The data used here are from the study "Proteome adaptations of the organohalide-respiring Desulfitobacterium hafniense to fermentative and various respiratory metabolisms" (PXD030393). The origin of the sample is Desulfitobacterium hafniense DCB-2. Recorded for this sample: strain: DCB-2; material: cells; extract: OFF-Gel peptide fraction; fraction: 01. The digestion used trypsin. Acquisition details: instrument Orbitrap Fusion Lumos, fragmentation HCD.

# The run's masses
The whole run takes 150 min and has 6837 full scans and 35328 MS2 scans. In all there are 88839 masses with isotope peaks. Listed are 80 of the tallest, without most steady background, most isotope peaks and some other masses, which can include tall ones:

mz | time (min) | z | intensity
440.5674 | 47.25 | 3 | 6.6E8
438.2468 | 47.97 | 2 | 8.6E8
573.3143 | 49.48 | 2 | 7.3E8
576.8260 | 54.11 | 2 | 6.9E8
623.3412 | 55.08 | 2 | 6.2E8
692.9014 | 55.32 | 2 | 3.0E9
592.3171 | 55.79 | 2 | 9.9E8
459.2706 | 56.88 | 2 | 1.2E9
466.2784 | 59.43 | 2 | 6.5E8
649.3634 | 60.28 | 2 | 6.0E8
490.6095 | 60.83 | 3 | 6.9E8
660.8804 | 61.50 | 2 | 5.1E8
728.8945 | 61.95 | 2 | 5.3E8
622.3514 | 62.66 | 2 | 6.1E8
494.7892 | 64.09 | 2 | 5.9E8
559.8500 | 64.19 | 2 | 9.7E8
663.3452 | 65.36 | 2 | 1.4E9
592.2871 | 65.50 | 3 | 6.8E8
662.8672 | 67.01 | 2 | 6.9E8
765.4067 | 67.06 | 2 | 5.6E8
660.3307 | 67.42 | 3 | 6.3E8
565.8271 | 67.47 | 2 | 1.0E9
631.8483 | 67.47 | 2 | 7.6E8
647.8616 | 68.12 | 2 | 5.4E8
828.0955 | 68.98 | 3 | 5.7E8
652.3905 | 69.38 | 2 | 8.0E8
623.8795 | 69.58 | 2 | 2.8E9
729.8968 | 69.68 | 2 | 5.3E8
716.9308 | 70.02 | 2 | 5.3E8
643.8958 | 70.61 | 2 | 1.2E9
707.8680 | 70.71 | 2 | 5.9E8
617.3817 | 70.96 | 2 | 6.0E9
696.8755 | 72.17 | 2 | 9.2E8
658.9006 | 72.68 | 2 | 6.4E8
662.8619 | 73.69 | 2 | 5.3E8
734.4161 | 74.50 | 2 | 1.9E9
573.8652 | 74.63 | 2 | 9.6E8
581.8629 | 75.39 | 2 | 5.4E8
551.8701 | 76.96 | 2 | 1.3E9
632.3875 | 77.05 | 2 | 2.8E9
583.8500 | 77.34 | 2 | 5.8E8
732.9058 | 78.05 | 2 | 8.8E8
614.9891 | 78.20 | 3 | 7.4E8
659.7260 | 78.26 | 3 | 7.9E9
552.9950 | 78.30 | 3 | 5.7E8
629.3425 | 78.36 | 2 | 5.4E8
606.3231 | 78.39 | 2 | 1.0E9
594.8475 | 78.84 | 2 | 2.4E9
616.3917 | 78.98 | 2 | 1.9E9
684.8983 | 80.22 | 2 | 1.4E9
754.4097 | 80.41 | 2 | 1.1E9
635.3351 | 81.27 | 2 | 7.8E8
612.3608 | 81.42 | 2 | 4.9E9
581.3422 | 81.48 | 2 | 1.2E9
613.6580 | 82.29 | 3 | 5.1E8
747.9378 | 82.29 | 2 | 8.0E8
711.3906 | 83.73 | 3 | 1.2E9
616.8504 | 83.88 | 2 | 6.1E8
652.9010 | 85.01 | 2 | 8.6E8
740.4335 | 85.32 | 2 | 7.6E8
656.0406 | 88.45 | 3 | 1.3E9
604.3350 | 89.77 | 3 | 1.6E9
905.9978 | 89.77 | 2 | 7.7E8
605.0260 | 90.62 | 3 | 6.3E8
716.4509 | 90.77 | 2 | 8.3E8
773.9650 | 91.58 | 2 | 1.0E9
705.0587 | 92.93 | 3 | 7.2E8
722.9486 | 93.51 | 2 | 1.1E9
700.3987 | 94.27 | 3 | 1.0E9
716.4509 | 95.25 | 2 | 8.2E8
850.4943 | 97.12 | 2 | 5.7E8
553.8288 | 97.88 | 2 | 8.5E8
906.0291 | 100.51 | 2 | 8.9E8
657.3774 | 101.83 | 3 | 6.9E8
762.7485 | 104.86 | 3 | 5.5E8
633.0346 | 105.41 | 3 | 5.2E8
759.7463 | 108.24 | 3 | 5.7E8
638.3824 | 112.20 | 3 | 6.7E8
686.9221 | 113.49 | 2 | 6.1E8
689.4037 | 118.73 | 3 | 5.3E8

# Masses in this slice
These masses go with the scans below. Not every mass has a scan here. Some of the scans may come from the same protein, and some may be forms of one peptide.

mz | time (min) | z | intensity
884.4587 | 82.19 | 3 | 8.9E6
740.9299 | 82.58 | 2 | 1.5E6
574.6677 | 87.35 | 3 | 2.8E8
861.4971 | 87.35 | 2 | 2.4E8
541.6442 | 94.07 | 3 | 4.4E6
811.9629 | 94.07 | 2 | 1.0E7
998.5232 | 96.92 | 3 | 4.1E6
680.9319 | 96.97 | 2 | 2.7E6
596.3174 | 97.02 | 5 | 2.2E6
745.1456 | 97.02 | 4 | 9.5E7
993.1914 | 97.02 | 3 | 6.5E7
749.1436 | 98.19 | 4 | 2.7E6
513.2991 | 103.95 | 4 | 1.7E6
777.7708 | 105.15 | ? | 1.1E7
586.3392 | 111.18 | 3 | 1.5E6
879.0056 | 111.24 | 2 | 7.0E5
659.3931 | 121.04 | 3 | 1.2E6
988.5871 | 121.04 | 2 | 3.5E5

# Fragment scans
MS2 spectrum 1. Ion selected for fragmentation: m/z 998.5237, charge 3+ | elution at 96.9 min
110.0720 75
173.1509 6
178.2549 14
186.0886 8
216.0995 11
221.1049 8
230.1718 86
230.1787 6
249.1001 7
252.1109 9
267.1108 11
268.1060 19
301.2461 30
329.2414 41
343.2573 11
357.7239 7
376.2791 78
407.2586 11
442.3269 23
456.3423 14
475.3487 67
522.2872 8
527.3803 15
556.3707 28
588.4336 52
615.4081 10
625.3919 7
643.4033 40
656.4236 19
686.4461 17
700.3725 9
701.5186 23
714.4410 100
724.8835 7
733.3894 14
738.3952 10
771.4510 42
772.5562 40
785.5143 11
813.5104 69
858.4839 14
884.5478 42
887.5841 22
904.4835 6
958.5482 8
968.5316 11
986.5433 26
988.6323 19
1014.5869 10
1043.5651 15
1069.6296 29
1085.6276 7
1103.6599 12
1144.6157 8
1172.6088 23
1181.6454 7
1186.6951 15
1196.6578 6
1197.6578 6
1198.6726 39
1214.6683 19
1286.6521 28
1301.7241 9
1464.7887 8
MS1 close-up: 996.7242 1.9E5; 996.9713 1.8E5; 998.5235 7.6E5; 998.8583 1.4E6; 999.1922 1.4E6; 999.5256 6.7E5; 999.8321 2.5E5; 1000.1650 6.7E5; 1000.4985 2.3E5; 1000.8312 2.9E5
Leading candidate: [TMT6plex]-VLNSAVANAEH[Oxidation]NYDM[Oxidation]DTDALIVK[TMT6plex]
Match probability: 65%
Other contenders: none found
From: Large ribosomal subunit protein uL22 (rplV, B8G1X1), if the peptide is right
What each peak is: imm. H 110.0720, internal AN 186.0886, whole tag 230.1718, internal H[Oxidation]N 268.1060, a1 301.2461, b1 329.2414, y1 376.2791, b2 442.3269, y2 475.3487, b3 556.3707, y3 588.4336, a4 615.4081, b4-H2O 625.3919, b4 643.4033, a5 686.4461, y4 701.5186, b5 714.4410, b12-NH3²⁺ 724.8835, b12²⁺ 733.3894, y5 772.5562, a6 785.5143, b6 813.5104, b7 884.5478, y6 887.5841, y7 988.6323, b9 1069.6296, y8 1103.6599, b10-NH3 1181.6454, y9-CH4SO 1186.6951, b10 1198.6726, y10-CH4SO 1301.7241, y11-CH4SO 1464.7887

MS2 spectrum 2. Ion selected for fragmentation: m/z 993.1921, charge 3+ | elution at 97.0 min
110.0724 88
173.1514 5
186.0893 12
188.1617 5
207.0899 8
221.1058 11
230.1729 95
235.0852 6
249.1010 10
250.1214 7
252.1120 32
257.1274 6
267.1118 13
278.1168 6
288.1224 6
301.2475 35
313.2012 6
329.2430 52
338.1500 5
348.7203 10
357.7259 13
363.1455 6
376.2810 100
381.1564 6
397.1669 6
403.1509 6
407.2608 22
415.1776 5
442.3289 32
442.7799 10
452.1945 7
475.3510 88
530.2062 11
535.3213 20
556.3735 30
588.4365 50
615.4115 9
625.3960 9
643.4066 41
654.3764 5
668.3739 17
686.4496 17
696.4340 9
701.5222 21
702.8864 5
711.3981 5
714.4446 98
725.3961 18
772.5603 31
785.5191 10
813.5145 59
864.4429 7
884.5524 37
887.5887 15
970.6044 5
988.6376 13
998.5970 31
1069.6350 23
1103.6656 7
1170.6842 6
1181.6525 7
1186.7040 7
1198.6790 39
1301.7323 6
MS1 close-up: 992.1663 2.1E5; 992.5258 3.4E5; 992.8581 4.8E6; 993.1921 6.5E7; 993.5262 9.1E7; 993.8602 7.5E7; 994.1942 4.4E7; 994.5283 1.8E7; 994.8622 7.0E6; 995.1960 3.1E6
Leading candidate: [TMT6plex]-VLNSAVANAEHNYDM[Oxidation]DTDALIVK[TMT6plex]
Match probability: 99%
Other contenders: none found
From: Large ribosomal subunit protein uL22 (rplV, B8G1X1)
What each peak is: imm. H 110.0724, internal AN 186.0893, whole tag 230.1729, internal EH-H2O 249.1010, internal NY-CO 250.1214, internal HN 252.1120, internal ANA 257.1274, internal EH 267.1118, internal NY 278.1168, internal TDA 288.1224, a1 301.2475, b1 329.2430, internal AEH 338.1500, internal EHN-H2O 363.1455, y1 376.2810, internal EHN 381.1564, internal DTDA 403.1509, internal HNY 415.1776, b2 442.3289, internal NAEH 452.1945, y2 475.3510, internal HNYD 530.2062, b3 556.3735, y3 588.4365, a4 615.4115, b4-H2O 625.3960, b4 643.4066, b11²⁺ 668.3739, a5 686.4496, b5-H2O 696.4340, y4 701.5222, b5 714.4446, b12²⁺ 725.3961, y5 772.5603, a6 785.5191, b6 813.5145, b14²⁺ 864.4429, b7 884.5524, y6 887.5887, a8 970.6044, y7 988.6376, b8 998.5970, b9 1069.6350, y8 1103.6656, a10 1170.6842, b10-NH3 1181.6525, y9-CH4SO 1186.7040, b10 1198.6790, y10-CH4SO 1301.7323

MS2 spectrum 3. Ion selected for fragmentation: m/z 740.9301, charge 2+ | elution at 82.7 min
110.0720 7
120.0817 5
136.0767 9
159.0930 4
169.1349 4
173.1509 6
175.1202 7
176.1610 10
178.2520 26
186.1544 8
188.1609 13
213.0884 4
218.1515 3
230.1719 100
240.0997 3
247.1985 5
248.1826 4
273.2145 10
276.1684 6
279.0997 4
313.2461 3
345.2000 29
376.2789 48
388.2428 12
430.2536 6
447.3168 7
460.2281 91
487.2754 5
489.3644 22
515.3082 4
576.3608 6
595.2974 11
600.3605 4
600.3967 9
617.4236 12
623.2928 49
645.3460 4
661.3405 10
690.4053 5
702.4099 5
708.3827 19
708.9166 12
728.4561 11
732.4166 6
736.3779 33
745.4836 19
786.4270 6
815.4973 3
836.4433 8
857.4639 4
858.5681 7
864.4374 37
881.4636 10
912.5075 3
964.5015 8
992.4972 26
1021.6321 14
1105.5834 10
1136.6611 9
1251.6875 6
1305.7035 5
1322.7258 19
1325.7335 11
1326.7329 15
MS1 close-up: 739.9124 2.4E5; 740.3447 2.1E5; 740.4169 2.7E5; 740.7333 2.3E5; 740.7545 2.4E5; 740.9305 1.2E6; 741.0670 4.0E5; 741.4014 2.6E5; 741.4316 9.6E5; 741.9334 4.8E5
Leading candidate: [TMT6plex]-DDYIQQLK[TMT6plex]
Match probability: 99%
Other contenders: none found
From: Uncharacterized protein (Dhaf_0629, B8FV49)
What each peak is: imm. Y 136.0767, whole tag 230.1719, internal DY 279.0997, b1 345.2000, y1 376.2789, b2 460.2281, y2 489.3644, a3 595.2974, y3-NH3 600.3967, y3 617.4236, b3 623.2928, a4 708.3827, y4-NH3 728.4561, prec-NH3²⁺ 732.4166, b4 736.3779, y4 745.4836, a5 836.4433, y5 858.5681, b5 864.4374, a6 964.5015, b6 992.4972, y6 1021.6321, b7 1105.5834, y7 1136.6611

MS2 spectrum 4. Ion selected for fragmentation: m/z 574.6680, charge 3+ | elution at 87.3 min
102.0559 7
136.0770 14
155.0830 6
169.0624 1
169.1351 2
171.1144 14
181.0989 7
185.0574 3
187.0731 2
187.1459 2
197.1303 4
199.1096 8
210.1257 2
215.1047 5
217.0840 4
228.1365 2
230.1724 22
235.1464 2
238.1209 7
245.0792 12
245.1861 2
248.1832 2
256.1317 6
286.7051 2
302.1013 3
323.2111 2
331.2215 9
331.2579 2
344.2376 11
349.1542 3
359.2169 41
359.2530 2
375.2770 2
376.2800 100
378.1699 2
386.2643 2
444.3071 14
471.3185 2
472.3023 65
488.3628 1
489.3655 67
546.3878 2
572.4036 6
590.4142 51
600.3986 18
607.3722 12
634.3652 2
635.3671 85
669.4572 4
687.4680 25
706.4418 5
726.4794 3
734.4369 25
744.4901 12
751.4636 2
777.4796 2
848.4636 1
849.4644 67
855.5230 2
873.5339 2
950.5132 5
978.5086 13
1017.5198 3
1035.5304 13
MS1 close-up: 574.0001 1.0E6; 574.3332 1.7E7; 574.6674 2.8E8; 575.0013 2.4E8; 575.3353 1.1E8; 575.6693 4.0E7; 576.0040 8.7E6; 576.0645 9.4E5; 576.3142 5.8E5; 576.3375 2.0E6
Leading candidate: [TMT6plex]-EIYVDEGPTLK[TMT6plex]
Match probability: 99%
Other contenders: none found
From: Large ribosomal subunit protein uL22 (rplV, B8G1X1)
What each peak is: imm. E 102.0559, imm. Y 136.0770, internal GP 155.0830, internal EG-H2O 169.0624, internal PT-CO 171.1144, internal PT-H2O 181.0989, internal EG 187.0731, internal PT 199.1096, internal VD 215.1047, internal DE-CO 217.0840, whole tag 230.1724, internal GPT-H2O 238.1209, internal DE 245.0792, y2²⁺ 245.1861, internal GPT 256.1317, y3-H2O²⁺ 286.7051, internal DEG 302.1013, a1 331.2215, y4²⁺ 344.2376, b1 359.2169, y1-NH3 359.2530, y1 376.2800, internal YVD 378.1699, a2 444.3071, b2 472.3023, y2 489.3655, y3-H2O 572.4036, y3 590.4142, a3 607.3722, b3 635.3671, y4-H2O 669.4572, y4 687.4680, a4 706.4418, y5-H2O 726.4794, b4 734.4369, y5 744.4901, b5 849.4644, y6-H2O 855.5230, y6 873.5339, a6 950.5132, b6 978.5086, b7-H2O 1017.5198, b7 1035.5304

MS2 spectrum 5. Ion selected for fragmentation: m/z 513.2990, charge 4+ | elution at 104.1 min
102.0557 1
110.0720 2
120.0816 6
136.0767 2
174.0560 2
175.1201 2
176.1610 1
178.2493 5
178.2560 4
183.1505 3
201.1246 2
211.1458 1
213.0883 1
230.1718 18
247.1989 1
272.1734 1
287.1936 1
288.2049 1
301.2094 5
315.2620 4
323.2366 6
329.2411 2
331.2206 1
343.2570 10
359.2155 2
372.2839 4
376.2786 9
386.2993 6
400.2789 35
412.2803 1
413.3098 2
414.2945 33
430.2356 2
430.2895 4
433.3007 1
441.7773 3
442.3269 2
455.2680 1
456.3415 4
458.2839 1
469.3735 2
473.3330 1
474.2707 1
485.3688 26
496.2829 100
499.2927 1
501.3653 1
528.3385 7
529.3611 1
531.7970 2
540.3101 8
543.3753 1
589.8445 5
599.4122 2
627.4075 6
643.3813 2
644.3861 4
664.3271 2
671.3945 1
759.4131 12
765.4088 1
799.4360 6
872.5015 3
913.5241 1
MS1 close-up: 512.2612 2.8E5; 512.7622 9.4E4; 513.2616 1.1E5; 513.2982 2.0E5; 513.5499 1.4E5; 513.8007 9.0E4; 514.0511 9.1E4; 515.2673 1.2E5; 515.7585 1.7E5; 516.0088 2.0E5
Leading candidate: no reliable match

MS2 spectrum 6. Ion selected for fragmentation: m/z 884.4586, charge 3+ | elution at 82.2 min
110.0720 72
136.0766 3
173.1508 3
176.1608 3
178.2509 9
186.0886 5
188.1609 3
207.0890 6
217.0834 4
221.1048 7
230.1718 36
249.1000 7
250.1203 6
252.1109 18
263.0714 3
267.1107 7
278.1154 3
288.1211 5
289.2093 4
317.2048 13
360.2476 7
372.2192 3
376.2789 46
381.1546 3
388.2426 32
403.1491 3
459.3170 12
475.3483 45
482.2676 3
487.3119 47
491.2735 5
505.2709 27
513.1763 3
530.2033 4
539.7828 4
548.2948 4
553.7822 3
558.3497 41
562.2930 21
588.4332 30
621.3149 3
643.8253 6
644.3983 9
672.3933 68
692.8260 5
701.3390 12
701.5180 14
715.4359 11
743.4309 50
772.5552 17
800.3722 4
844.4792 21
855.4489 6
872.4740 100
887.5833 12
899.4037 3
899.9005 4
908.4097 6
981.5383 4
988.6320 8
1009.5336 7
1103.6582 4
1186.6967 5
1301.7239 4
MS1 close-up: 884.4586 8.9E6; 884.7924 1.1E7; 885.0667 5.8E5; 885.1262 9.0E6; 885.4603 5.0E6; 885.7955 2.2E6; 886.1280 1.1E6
Relative to scan 2, this peptide measures about 326.20 Da lighter. Recurring here: that scan's y1, y2, y3, y4, y5, y6, y7 and y8. Shifted by that mass: that scan's b4 to 317.2048 (b1 here), b5 to 388.2426 (b2 here), b6 to 487.3119 (b3 here), b7 to 558.3497 (b4 here), b8 to 672.3933 (b5 here).
Leading candidate: [TMT6plex]-SAVANAEHNYDM[Oxidation]DTDALIVK[TMT6plex]
Match probability: 99%
Other contenders: none found
From: Large ribosomal subunit protein uL22 (rplV, B8G1X1)
What each peak is: imm. H 110.0720, imm. Y 136.0766, internal AN 186.0886, internal DT 217.0834, whole tag 230.1718, internal EH-H2O 249.1000, internal NY-CO 250.1203, internal HN 252.1109, internal DM[Oxidation] 263.0714, internal EH 267.1107, internal NY 278.1154, internal TDA 288.1211, a1 289.2093, b1 317.2048, a2 360.2476, y1 376.2789, internal EHN 381.1546, b2 388.2426, internal DTDA 403.1491, a3 459.3170, y2 475.3483, b3 487.3119, b8²⁺ 505.2709, internal HNYD 530.2033, b9-NH3²⁺ 553.7822, b4 558.3497, b9²⁺ 562.2930, y3 588.4332, b10²⁺ 643.8253, a5 644.3983, b5 672.3933, b11-NH3²⁺ 692.8260, b11²⁺ 701.3390, y4 701.5180, a6 715.4359, b6 743.4309, y5 772.5552, a7 844.4792, b7-NH3 855.4489, b7 872.4740, y6 887.5833, a8 981.5383, y7 988.6320, b8 1009.5336, y8 1103.6582, y9-CH4SO 1186.6967, y10-CH4SO 1301.7239

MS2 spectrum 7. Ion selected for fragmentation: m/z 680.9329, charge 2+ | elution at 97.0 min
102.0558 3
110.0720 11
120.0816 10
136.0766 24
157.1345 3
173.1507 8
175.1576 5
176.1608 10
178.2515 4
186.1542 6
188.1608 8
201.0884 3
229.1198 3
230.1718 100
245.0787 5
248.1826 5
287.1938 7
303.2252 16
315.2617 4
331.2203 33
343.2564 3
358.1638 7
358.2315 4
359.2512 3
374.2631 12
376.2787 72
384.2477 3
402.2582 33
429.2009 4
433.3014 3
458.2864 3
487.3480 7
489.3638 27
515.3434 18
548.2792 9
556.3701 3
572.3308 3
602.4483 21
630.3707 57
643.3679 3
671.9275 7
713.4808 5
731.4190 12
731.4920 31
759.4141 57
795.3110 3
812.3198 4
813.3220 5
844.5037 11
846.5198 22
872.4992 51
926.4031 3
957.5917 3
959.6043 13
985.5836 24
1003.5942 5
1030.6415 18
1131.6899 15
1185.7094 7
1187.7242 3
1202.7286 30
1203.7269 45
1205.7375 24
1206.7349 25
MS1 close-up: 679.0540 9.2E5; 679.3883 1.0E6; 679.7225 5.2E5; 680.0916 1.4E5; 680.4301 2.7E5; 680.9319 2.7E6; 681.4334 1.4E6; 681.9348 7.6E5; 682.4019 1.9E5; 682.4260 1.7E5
Leading candidate: [TMT6plex]-TALDELIK[TMT6plex]
Match probability: 99%
Other contenders: none found
From: Protein serine/threonine phosphatase (Dhaf_3847, B8FS75)
What each peak is: imm. E 102.0558, internal LD 229.1198, whole tag 230.1718, internal DE 245.0787, a1 303.2252, b1 331.2203, internal LDE 358.1638, y1-NH3 359.2512, a2 374.2631, y1 376.2787, b2-H2O 384.2477, b2 402.2582, internal ALDE 429.2009, a3 487.3480, y2 489.3638, b3 515.3434, y3 602.4483, b4 630.3707, prec-H2O²⁺ 671.9275, y4-H2O 713.4808, a5 731.4190, y4 731.4920, b5 759.4141, a6 844.5037, y5 846.5198, b6 872.4992, a7 957.5917, y6 959.6043, b7 985.5836, y7 1030.6415

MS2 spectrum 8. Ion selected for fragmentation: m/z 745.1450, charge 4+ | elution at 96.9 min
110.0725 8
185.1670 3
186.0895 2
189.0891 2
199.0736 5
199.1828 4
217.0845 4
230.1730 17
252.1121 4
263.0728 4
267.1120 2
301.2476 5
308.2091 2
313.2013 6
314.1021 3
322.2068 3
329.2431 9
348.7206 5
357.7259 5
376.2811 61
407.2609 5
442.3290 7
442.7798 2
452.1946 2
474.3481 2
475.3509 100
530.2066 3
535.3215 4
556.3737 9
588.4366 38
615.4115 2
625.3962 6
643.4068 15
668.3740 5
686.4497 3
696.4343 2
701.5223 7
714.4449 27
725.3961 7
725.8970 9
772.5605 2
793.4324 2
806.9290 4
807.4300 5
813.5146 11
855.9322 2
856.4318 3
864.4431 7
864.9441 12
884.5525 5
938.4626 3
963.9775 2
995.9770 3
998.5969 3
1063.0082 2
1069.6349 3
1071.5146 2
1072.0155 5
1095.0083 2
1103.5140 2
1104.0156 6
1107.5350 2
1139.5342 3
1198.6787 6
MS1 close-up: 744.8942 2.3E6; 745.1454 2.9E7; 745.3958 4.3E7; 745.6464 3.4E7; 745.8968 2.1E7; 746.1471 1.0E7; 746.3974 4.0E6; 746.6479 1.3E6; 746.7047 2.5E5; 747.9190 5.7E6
Same neutral mass as scan 2, in a different charge state and at about the same time. Shared peaks include that scan's b11²⁺, b12²⁺, b14²⁺, y1, y2, y3, y4 and y5.
Leading candidate: [TMT6plex]-VLNSAVANAEHNYDM[Oxidation]DTDALIVK[TMT6plex]
Match probability: 99%
Other contenders: none found
From: Large ribosomal subunit protein uL22 (rplV, B8G1X1)
What each peak is: imm. H 110.0725, internal AN 186.0895, internal DT-CO 189.0891, internal DT-H2O 199.0736, internal DT 217.0845, whole tag 230.1730, internal HN 252.1121, internal DM[Oxidation] 263.0728, internal EH 267.1120, a1 301.2476, b1 329.2431, y1 376.2811, b2 442.3290, internal NAEH 452.1946, y2 475.3509, internal HNYD 530.2066, b3 556.3737, y3 588.4366, a4 615.4115, b4-H2O 625.3962, b4 643.4068, b11²⁺ 668.3740, a5 686.4497, b5-H2O 696.4343, y4 701.5223, b5 714.4449, b12²⁺ 725.3961, b12²⁺ iso1 725.8970, y5 772.5605, b13²⁺ 806.9290, b13²⁺ iso1 807.4300, b6 813.5146, b14-NH3²⁺ 855.9322, b14-NH3²⁺ iso1 856.4318, b14²⁺ 864.4431, b14²⁺ iso1 864.9441, b7 884.5525, b8 998.5969, b9 1069.6349, b18-NH3²⁺ 1095.0083, b18²⁺ 1103.5140, b10 1198.6787

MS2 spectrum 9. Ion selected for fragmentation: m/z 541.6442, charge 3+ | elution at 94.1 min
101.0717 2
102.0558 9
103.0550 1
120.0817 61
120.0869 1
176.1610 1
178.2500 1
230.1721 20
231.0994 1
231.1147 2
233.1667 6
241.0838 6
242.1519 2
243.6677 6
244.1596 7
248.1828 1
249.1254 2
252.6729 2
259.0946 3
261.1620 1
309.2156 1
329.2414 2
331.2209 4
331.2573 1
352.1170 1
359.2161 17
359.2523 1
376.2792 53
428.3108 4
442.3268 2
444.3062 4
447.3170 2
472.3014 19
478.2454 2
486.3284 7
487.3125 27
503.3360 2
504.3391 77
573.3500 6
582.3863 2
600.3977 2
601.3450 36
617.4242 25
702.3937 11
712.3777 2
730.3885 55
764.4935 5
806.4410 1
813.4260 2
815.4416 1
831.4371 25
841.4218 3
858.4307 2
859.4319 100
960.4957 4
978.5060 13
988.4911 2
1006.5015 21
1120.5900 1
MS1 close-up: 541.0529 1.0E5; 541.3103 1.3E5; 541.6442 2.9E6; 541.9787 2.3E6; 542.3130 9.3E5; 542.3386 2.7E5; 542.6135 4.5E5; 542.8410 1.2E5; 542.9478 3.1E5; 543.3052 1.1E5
Leading candidate: [TMT6plex]-ELEEEFLQK[TMT6plex]
Match probability: 99%
Other contenders: none found
From: Protein serine/threonine phosphatase (Dhaf_3847, B8FS75)
What each peak is: imm. Q 101.0717, imm. E 102.0558, imm. F 120.0817, whole tag 230.1721, internal EE-CO 231.0994, internal FL-CO 233.1667, internal EE-H2O 241.0838, internal LQ 242.1519, y2-NH3²⁺ 244.1596, y2²⁺ 252.6729, internal EE 259.0946, internal FL 261.1620, y3²⁺ 309.2156, a1 331.2209, b1 359.2161, y1-NH3 359.2523, y1 376.2792, a2 444.3062, b2 472.3014, y2-H2O 486.3284, y2-NH3 487.3125, y2 504.3391, a3 573.3500, y3-NH3 600.3977, b3 601.3450, y3 617.4242, a4 702.3937, b4-H2O 712.3777, b4 730.3885, y4 764.4935, a5 831.4371, b5-H2O 841.4218, b5 859.4319, a6 978.5060, b6-H2O 988.4911, b6 1006.5015

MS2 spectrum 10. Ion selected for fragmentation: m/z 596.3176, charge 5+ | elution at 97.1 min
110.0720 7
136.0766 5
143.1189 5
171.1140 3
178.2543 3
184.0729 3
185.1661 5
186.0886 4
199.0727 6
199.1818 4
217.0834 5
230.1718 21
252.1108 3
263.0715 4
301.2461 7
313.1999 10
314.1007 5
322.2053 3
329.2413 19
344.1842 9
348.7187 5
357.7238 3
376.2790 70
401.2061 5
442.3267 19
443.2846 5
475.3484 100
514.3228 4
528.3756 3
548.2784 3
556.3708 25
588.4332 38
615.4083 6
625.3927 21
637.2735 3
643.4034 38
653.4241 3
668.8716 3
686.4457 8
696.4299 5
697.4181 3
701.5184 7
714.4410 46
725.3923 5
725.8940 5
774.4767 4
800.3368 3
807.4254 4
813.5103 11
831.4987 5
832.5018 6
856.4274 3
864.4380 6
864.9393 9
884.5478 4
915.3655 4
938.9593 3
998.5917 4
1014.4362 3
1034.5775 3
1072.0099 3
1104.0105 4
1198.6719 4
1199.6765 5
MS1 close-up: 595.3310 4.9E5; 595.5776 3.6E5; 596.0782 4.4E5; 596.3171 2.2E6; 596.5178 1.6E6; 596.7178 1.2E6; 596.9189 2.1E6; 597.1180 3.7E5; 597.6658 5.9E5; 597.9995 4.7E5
The same neutral mass as scan 8, in a different charge state and at about the same time. The peaks in common include scan 8's b8, b10, b12²⁺, b14²⁺, y1, y2, y3 and y4.
Leading candidate: [TMT6plex]-VLNSAVANAEHNYDM[Oxidation]DTDALIVK[TMT6plex]
Match probability: 99%
Other contenders: none found
From: Large ribosomal subunit protein uL22 (rplV, B8G1X1)
What each peak is: imm. H 110.0720, imm. Y 136.0766, internal AV-CO 143.1189, internal AV 171.1140, internal AN 186.0886, internal DT-H2O 199.0727, internal DT 217.0834, whole tag 230.1718, internal HN 252.1108, internal DM[Oxidation] 263.0715, a1 301.2461, b1 329.2413, y1 376.2790, internal TDAL 401.2061, b2 442.3267, y2 475.3484, a3 528.3756, b3 556.3708, y3 588.4332, a4 615.4083, b4-H2O 625.3927, b4 643.4034, a5 686.4457, b5-H2O 696.4299, b5-NH3 697.4181, y4 701.5184, b5 714.4410, b12²⁺ 725.3923, b12²⁺ iso1 725.8940, b6 813.5103, b14²⁺ 864.4380, b14²⁺ iso1 864.9393, b7 884.5478, b8 998.5917, b10 1198.6719, b10 iso1 1199.6765

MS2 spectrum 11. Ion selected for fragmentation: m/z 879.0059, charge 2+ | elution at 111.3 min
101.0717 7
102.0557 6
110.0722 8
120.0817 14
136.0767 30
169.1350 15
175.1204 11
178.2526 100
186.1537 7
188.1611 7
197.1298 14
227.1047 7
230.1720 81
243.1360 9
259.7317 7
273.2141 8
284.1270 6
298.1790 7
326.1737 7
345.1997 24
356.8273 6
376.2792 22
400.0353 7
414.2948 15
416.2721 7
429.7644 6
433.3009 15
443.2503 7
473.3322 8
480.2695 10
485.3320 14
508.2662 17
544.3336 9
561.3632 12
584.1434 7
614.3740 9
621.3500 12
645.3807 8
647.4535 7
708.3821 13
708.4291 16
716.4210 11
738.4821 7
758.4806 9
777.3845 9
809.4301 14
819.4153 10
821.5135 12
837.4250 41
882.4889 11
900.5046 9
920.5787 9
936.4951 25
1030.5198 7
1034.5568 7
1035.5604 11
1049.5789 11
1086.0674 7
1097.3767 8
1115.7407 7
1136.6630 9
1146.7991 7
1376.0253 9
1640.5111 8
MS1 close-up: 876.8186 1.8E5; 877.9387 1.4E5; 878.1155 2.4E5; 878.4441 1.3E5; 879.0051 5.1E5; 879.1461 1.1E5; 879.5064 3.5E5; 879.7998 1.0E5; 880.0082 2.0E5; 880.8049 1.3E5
Leading candidate: [TMT6plex]-DYLSEVLFQGK[TMT6plex]
Match probability: 99%
Other contenders: none found
From: Uncharacterized protein (Dhaf_0629, B8FV49)
What each peak is: imm. Q 101.0717, imm. E 102.0557, imm. F 120.0817, imm. Y 136.0767, whole tag 230.1720, b1 345.1997, y1 376.2792, y2-NH3 416.2721, y2 433.3009, a2 480.2695, b2 508.2662, y3-NH3 544.3336, y3 561.3632, b3 621.3500, b4 708.3821, y4 708.4291, a5 809.4301, b5-H2O 819.4153, y5 821.5135, b5 837.4250, y6 920.5787, b6 936.4951, b7 1049.5789, y8 1136.6630

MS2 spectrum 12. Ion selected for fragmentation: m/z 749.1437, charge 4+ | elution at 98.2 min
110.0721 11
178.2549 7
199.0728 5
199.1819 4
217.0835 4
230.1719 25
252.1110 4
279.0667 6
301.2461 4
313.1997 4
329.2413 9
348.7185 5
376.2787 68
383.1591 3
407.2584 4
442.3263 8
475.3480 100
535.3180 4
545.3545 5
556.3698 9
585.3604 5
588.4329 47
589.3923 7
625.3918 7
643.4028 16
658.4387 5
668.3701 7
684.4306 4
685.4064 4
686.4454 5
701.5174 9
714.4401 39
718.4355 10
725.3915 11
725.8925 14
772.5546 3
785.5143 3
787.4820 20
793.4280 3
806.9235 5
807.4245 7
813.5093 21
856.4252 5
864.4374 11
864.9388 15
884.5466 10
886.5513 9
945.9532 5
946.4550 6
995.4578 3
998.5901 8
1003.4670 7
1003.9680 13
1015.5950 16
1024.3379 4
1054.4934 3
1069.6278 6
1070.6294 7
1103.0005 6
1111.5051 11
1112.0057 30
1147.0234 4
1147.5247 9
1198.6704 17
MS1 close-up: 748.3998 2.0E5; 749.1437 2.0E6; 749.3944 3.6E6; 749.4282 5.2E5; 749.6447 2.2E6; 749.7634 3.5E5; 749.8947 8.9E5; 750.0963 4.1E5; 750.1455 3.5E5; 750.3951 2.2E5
Compared with scan 2, this peptide measures about 15.99 Da heavier. The peaks in common include that scan's b11²⁺, b12²⁺, b14²⁺, y1, y2, y3, y4 and y5.
Leading candidate: [TMT6plex]-VLNSAVANAEHNYDM[Dioxidation]DTDALIVK[TMT6plex]
Match probability: 90%
Other contenders: none found
From: Large ribosomal subunit protein uL22 (rplV, B8G1X1)
What each peak is: imm. H 110.0721, internal DT-H2O 199.0728, internal DT 217.0835, whole tag 230.1719, internal HN 252.1110, internal DM[Dioxidation] 279.0667, a1 301.2461, b1 329.2413, y1 376.2787, b2 442.3263, y2 475.3480, b3 556.3698, y3 588.4329, b4-H2O 625.3918, b4 643.4028, b11²⁺ 668.3701, a5 686.4454, y4 701.5174, b5 714.4401, b12²⁺ 725.3915, b12²⁺ iso1 725.8925, y5 772.5546, a6 785.5143, b13²⁺ 806.9235, b13²⁺ iso1 807.4245, b6 813.5093, b14²⁺ 864.4374, b14²⁺ iso1 864.9388, b7 884.5466, b15²⁺ 945.9532, b15²⁺ iso1 946.4550, b8 998.5901, b16²⁺ 1003.4670, b16²⁺ iso1 1003.9680, b9 1069.6278, b9 iso1 1070.6294, b18-NH3²⁺ 1103.0005, b18²⁺ 1111.5051, b19²⁺ 1147.0234, b19²⁺ iso1 1147.5247, b10 1198.6704

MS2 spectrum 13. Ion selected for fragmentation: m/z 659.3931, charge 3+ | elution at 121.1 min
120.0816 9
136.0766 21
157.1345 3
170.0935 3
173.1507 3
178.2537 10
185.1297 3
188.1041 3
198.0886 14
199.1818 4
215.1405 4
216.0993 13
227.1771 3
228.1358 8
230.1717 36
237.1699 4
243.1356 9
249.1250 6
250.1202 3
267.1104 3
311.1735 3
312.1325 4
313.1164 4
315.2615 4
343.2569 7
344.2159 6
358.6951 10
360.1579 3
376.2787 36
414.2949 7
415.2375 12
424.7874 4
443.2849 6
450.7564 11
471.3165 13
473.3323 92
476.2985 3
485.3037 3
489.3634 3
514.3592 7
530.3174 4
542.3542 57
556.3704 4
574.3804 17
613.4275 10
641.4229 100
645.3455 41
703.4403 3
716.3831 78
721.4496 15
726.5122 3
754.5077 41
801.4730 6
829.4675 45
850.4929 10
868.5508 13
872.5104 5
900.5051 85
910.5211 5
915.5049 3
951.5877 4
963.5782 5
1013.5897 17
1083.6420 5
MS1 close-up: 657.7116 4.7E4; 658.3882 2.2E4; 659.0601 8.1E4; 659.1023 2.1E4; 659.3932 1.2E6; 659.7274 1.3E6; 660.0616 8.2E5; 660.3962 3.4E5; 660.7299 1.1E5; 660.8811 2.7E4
Leading candidate: [TMT6plex]-NVSDALAILQ[Deamidated]FTPK[TMT6plex]
Match probability: 99%
Other contenders: none found
From: Large ribosomal subunit protein uL22 (rplV, B8G1X1)
What each peak is: imm. F 120.0816, internal AL-CO 157.1345, internal AL 185.1297, internal IL-CO 199.1818, internal LQ[Deamidated]-CO 215.1405, internal IL 227.1771, whole tag 230.1717, y2²⁺ 237.1699, internal LQ[Deamidated] 243.1356, internal FT 249.1250, b1 344.2159, y1 376.2787, b2 443.2849, y2 473.3323, b3 530.3174, y3-H2O 556.3704, y3 574.3804, b4 645.3455, y4-H2O 703.4403, b5 716.3831, y4 721.4496, a6 801.4730, b6 829.4675, y5 850.4929, a7 872.5104, b7 900.5051, y6 963.5782, b8 1013.5897

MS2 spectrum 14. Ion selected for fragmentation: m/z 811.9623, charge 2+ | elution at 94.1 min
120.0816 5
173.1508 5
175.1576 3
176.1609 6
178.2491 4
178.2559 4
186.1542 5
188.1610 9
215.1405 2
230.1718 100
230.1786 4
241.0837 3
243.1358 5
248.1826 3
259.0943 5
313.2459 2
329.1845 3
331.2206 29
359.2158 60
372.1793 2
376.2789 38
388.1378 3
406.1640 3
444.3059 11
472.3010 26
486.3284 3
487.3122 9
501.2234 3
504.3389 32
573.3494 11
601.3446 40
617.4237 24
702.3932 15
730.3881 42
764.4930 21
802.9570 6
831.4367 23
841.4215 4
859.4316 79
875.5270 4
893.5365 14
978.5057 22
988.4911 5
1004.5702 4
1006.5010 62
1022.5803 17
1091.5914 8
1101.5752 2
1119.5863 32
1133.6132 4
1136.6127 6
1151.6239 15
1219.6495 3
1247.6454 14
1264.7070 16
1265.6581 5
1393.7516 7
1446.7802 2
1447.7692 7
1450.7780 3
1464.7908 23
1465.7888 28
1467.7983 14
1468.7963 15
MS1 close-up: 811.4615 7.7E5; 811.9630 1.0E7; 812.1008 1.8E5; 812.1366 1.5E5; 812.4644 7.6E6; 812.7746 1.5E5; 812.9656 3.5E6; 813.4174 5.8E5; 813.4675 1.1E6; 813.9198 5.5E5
The same neutral mass as scan 9, at another charge and at about the same time. Shared peaks include scan 9's b3, b4, b5, b6, y1, y2, y3 and y4.
Leading candidate: [TMT6plex]-ELEEEFLQK[TMT6plex]
Match probability: 99%
Other contenders: none found
From: Protein serine/threonine phosphatase (Dhaf_3847, B8FS75)
What each peak is: imm. F 120.0816, internal LE-CO 215.1405, whole tag 230.1718, internal EE-H2O 241.0837, internal LE 243.1358, internal EE 259.0943, a1 331.2206, b1 359.2158, internal LEE 372.1793, y1 376.2789, internal EEE 388.1378, internal EEF 406.1640, a2 444.3059, b2 472.3010, y2-H2O 486.3284, y2-NH3 487.3122, internal LEEE 501.2234, y2 504.3389, a3 573.3494, b3 601.3446, y3 617.4237, a4 702.3932, b4 730.3881, y4 764.4930, prec-H2O²⁺ 802.9570, a5 831.4367, b5-H2O 841.4215, b5 859.4316, y5-H2O 875.5270, y5 893.5365, a6 978.5057, b6-H2O 988.4911, y6-H2O 1004.5702, b6 1006.5010, y6 1022.5803, a7 1091.5914, b7-H2O 1101.5752, b7 1119.5863, y7-H2O 1133.6132, y7 1151.6239, a8 1219.6495, b8 1247.6454, y8 1264.7070

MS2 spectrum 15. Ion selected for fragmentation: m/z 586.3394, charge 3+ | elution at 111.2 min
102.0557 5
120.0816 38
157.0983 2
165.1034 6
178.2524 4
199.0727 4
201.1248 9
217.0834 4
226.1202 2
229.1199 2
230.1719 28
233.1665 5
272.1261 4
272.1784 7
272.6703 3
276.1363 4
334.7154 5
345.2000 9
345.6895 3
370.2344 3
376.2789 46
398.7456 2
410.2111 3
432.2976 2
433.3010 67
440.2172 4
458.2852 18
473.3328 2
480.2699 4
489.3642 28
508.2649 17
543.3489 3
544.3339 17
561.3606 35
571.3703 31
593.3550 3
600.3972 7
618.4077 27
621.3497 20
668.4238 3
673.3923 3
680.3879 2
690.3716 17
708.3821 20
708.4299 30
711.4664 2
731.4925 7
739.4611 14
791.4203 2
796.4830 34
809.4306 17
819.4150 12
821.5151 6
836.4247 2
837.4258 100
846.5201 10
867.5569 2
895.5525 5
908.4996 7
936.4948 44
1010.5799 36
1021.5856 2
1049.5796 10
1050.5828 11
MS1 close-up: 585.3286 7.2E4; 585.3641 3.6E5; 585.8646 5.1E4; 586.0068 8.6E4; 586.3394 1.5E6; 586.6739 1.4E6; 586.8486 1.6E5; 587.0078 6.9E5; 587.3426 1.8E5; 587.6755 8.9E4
The same neutral mass as scan 11, at another charge and at about the same time. Recurring here: that scan's b5, b6, b7, y1, y2, y3, y4 and y5.
Leading candidate: [TMT6plex]-DYLSEVLFQGK[TMT6plex]
Match probability: 99%
Other contenders: none found
From: Uncharacterized protein (Dhaf_0629, B8FV49)
What each peak is: imm. E 102.0557, imm. F 120.0816, internal SE-H2O 199.0727, internal LS 201.1248, internal SE 217.0834, internal EV 229.1199, whole tag 230.1719, y3-NH3²⁺ 272.6703, internal FQ 276.1363, b1 345.2000, y1 376.2789, y2 433.3010, a2 480.2699, b2 508.2649, y3-H2O 543.3489, y3-NH3 544.3339, y3 561.3606, a3 593.3550, b3 621.3497, a4 680.3879, b4-H2O 690.3716, b4 708.3821, y4 708.4299, a5 809.4306, b5-H2O 819.4150, y5 821.5151, b5 837.4258, a6 908.4996, b6 936.4948, a7 1021.5856, b7 1049.5796, b7 iso1 1050.5828

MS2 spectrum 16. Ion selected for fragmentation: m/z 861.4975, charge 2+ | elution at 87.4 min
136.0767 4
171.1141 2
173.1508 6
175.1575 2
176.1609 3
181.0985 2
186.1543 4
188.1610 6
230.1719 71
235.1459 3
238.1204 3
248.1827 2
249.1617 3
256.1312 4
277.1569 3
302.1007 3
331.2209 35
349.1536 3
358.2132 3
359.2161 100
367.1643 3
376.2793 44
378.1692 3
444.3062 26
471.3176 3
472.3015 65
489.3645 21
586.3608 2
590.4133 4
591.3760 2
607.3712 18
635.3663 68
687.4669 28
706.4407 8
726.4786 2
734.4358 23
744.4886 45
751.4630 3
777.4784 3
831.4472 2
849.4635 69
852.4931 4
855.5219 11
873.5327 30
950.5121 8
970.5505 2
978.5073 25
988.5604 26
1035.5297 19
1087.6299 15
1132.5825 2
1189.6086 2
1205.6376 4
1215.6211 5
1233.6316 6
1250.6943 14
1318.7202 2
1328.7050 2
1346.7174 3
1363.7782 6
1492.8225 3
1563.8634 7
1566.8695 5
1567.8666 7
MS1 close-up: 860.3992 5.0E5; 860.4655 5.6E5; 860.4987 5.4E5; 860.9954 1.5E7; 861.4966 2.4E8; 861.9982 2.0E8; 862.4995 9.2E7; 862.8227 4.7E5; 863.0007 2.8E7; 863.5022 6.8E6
The same neutral mass as scan 4, at another charge and at about the same time. Shared peaks include scan 4's b6, b7, y1, y2, y3, y4, y5 and y6.
Leading candidate: [TMT6plex]-EIYVDEGPTLK[TMT6plex]
Match probability: 99%
Other contenders: none found
From: Large ribosomal subunit protein uL22 (rplV, B8G1X1)
What each peak is: imm. Y 136.0767, whole tag 230.1719, internal GPT-H2O 238.1204, internal IY-CO 249.1617, internal GPT 256.1312, internal IY 277.1569, internal DEG 302.1007, a1 331.2209, b1 359.2161, y1 376.2793, internal YVD 378.1692, a2 444.3062, b2 472.3015, y2 489.3645, y3 590.4133, a3 607.3712, b3 635.3663, y4 687.4669, a4 706.4407, y5-H2O 726.4786, b4 734.4358, y5 744.4886, b5-H2O 831.4472, b5 849.4635, prec-H2O²⁺ 852.4931, y6-H2O 855.5219, y6 873.5327, a6 950.5121, y7-H2O 970.5505, b6 978.5073, y7 988.5604, b7 1035.5297, y8 1087.6299, b8 1132.5825, a9 1205.6376, b9-H2O 1215.6211, b9 1233.6316, y9 1250.6943, a10 1318.7202, b10-H2O 1328.7050, b10 1346.7174, y10 1363.7782

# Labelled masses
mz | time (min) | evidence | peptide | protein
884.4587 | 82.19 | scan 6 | [TMT6plex]-SAVANAEHNYDM[Oxidation]DTDALIVK[TMT6plex] | rplV
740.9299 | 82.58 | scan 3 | [TMT6plex]-DDYIQQLK[TMT6plex] | Uncharacterized protein (B8FV49)
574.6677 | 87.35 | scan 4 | [TMT6plex]-EIYVDEGPTLK[TMT6plex] | rplV
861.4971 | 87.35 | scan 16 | [TMT6plex]-EIYVDEGPTLK[TMT6plex] | rplV
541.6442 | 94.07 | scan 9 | [TMT6plex]-ELEEEFLQK[TMT6plex] | Protein serine/threonine phosphatase (B8FS75)
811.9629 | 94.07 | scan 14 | [TMT6plex]-ELEEEFLQK[TMT6plex] | Protein serine/threonine phosphatase (B8FS75)
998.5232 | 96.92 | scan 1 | [TMT6plex]-VLNSAVANAEH[Oxidation]NYDM[Oxidation]DTDALIVK[TMT6plex] (uncertain) | rplV, if the peptide is right
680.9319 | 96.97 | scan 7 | [TMT6plex]-TALDELIK[TMT6plex] | Protein serine/threonine phosphatase (B8FS75)
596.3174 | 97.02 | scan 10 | [TMT6plex]-VLNSAVANAEHNYDM[Oxidation]DTDALIVK[TMT6plex] | rplV
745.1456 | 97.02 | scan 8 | [TMT6plex]-VLNSAVANAEHNYDM[Oxidation]DTDALIVK[TMT6plex] | rplV
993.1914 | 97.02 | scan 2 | [TMT6plex]-VLNSAVANAEHNYDM[Oxidation]DTDALIVK[TMT6plex] | rplV
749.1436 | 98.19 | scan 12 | [TMT6plex]-VLNSAVANAEHNYDM[Dioxidation]DTDALIVK[TMT6plex] | rplV
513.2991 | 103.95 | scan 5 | not assigned | -
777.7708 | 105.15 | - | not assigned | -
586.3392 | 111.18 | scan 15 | [TMT6plex]-DYLSEVLFQGK[TMT6plex] | Uncharacterized protein (B8FV49)
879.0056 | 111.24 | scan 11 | [TMT6plex]-DYLSEVLFQGK[TMT6plex] | Uncharacterized protein (B8FV49)
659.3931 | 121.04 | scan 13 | [TMT6plex]-NVSDALAILQ[Deamidated]FTPK[TMT6plex] | rplV
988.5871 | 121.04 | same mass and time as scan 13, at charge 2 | [TMT6plex]-NVSDALAILQ[Deamidated]FTPK[TMT6plex] | rplV

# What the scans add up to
- Scans 2, 4, 6, 8, 10, 12, 13 and 16: 4 peptides of Large ribosomal subunit protein uL22 (rplV, B8G1X1). These scans cover residues 29-42 and 51-84 of its 114 residues. Scan 1 may belong here too.
- Scans 3, 11 and 15: 2 peptides of Uncharacterized protein (Dhaf_0629, B8FV49). These scans cover residues 222-229 and 301-311 of its 528 residues.
- Scans 7, 9 and 14: 2 peptides of Protein serine/threonine phosphatase (Dhaf_3847, B8FS75). These scans cover residues 47-54 and 200-208 of its 239 residues.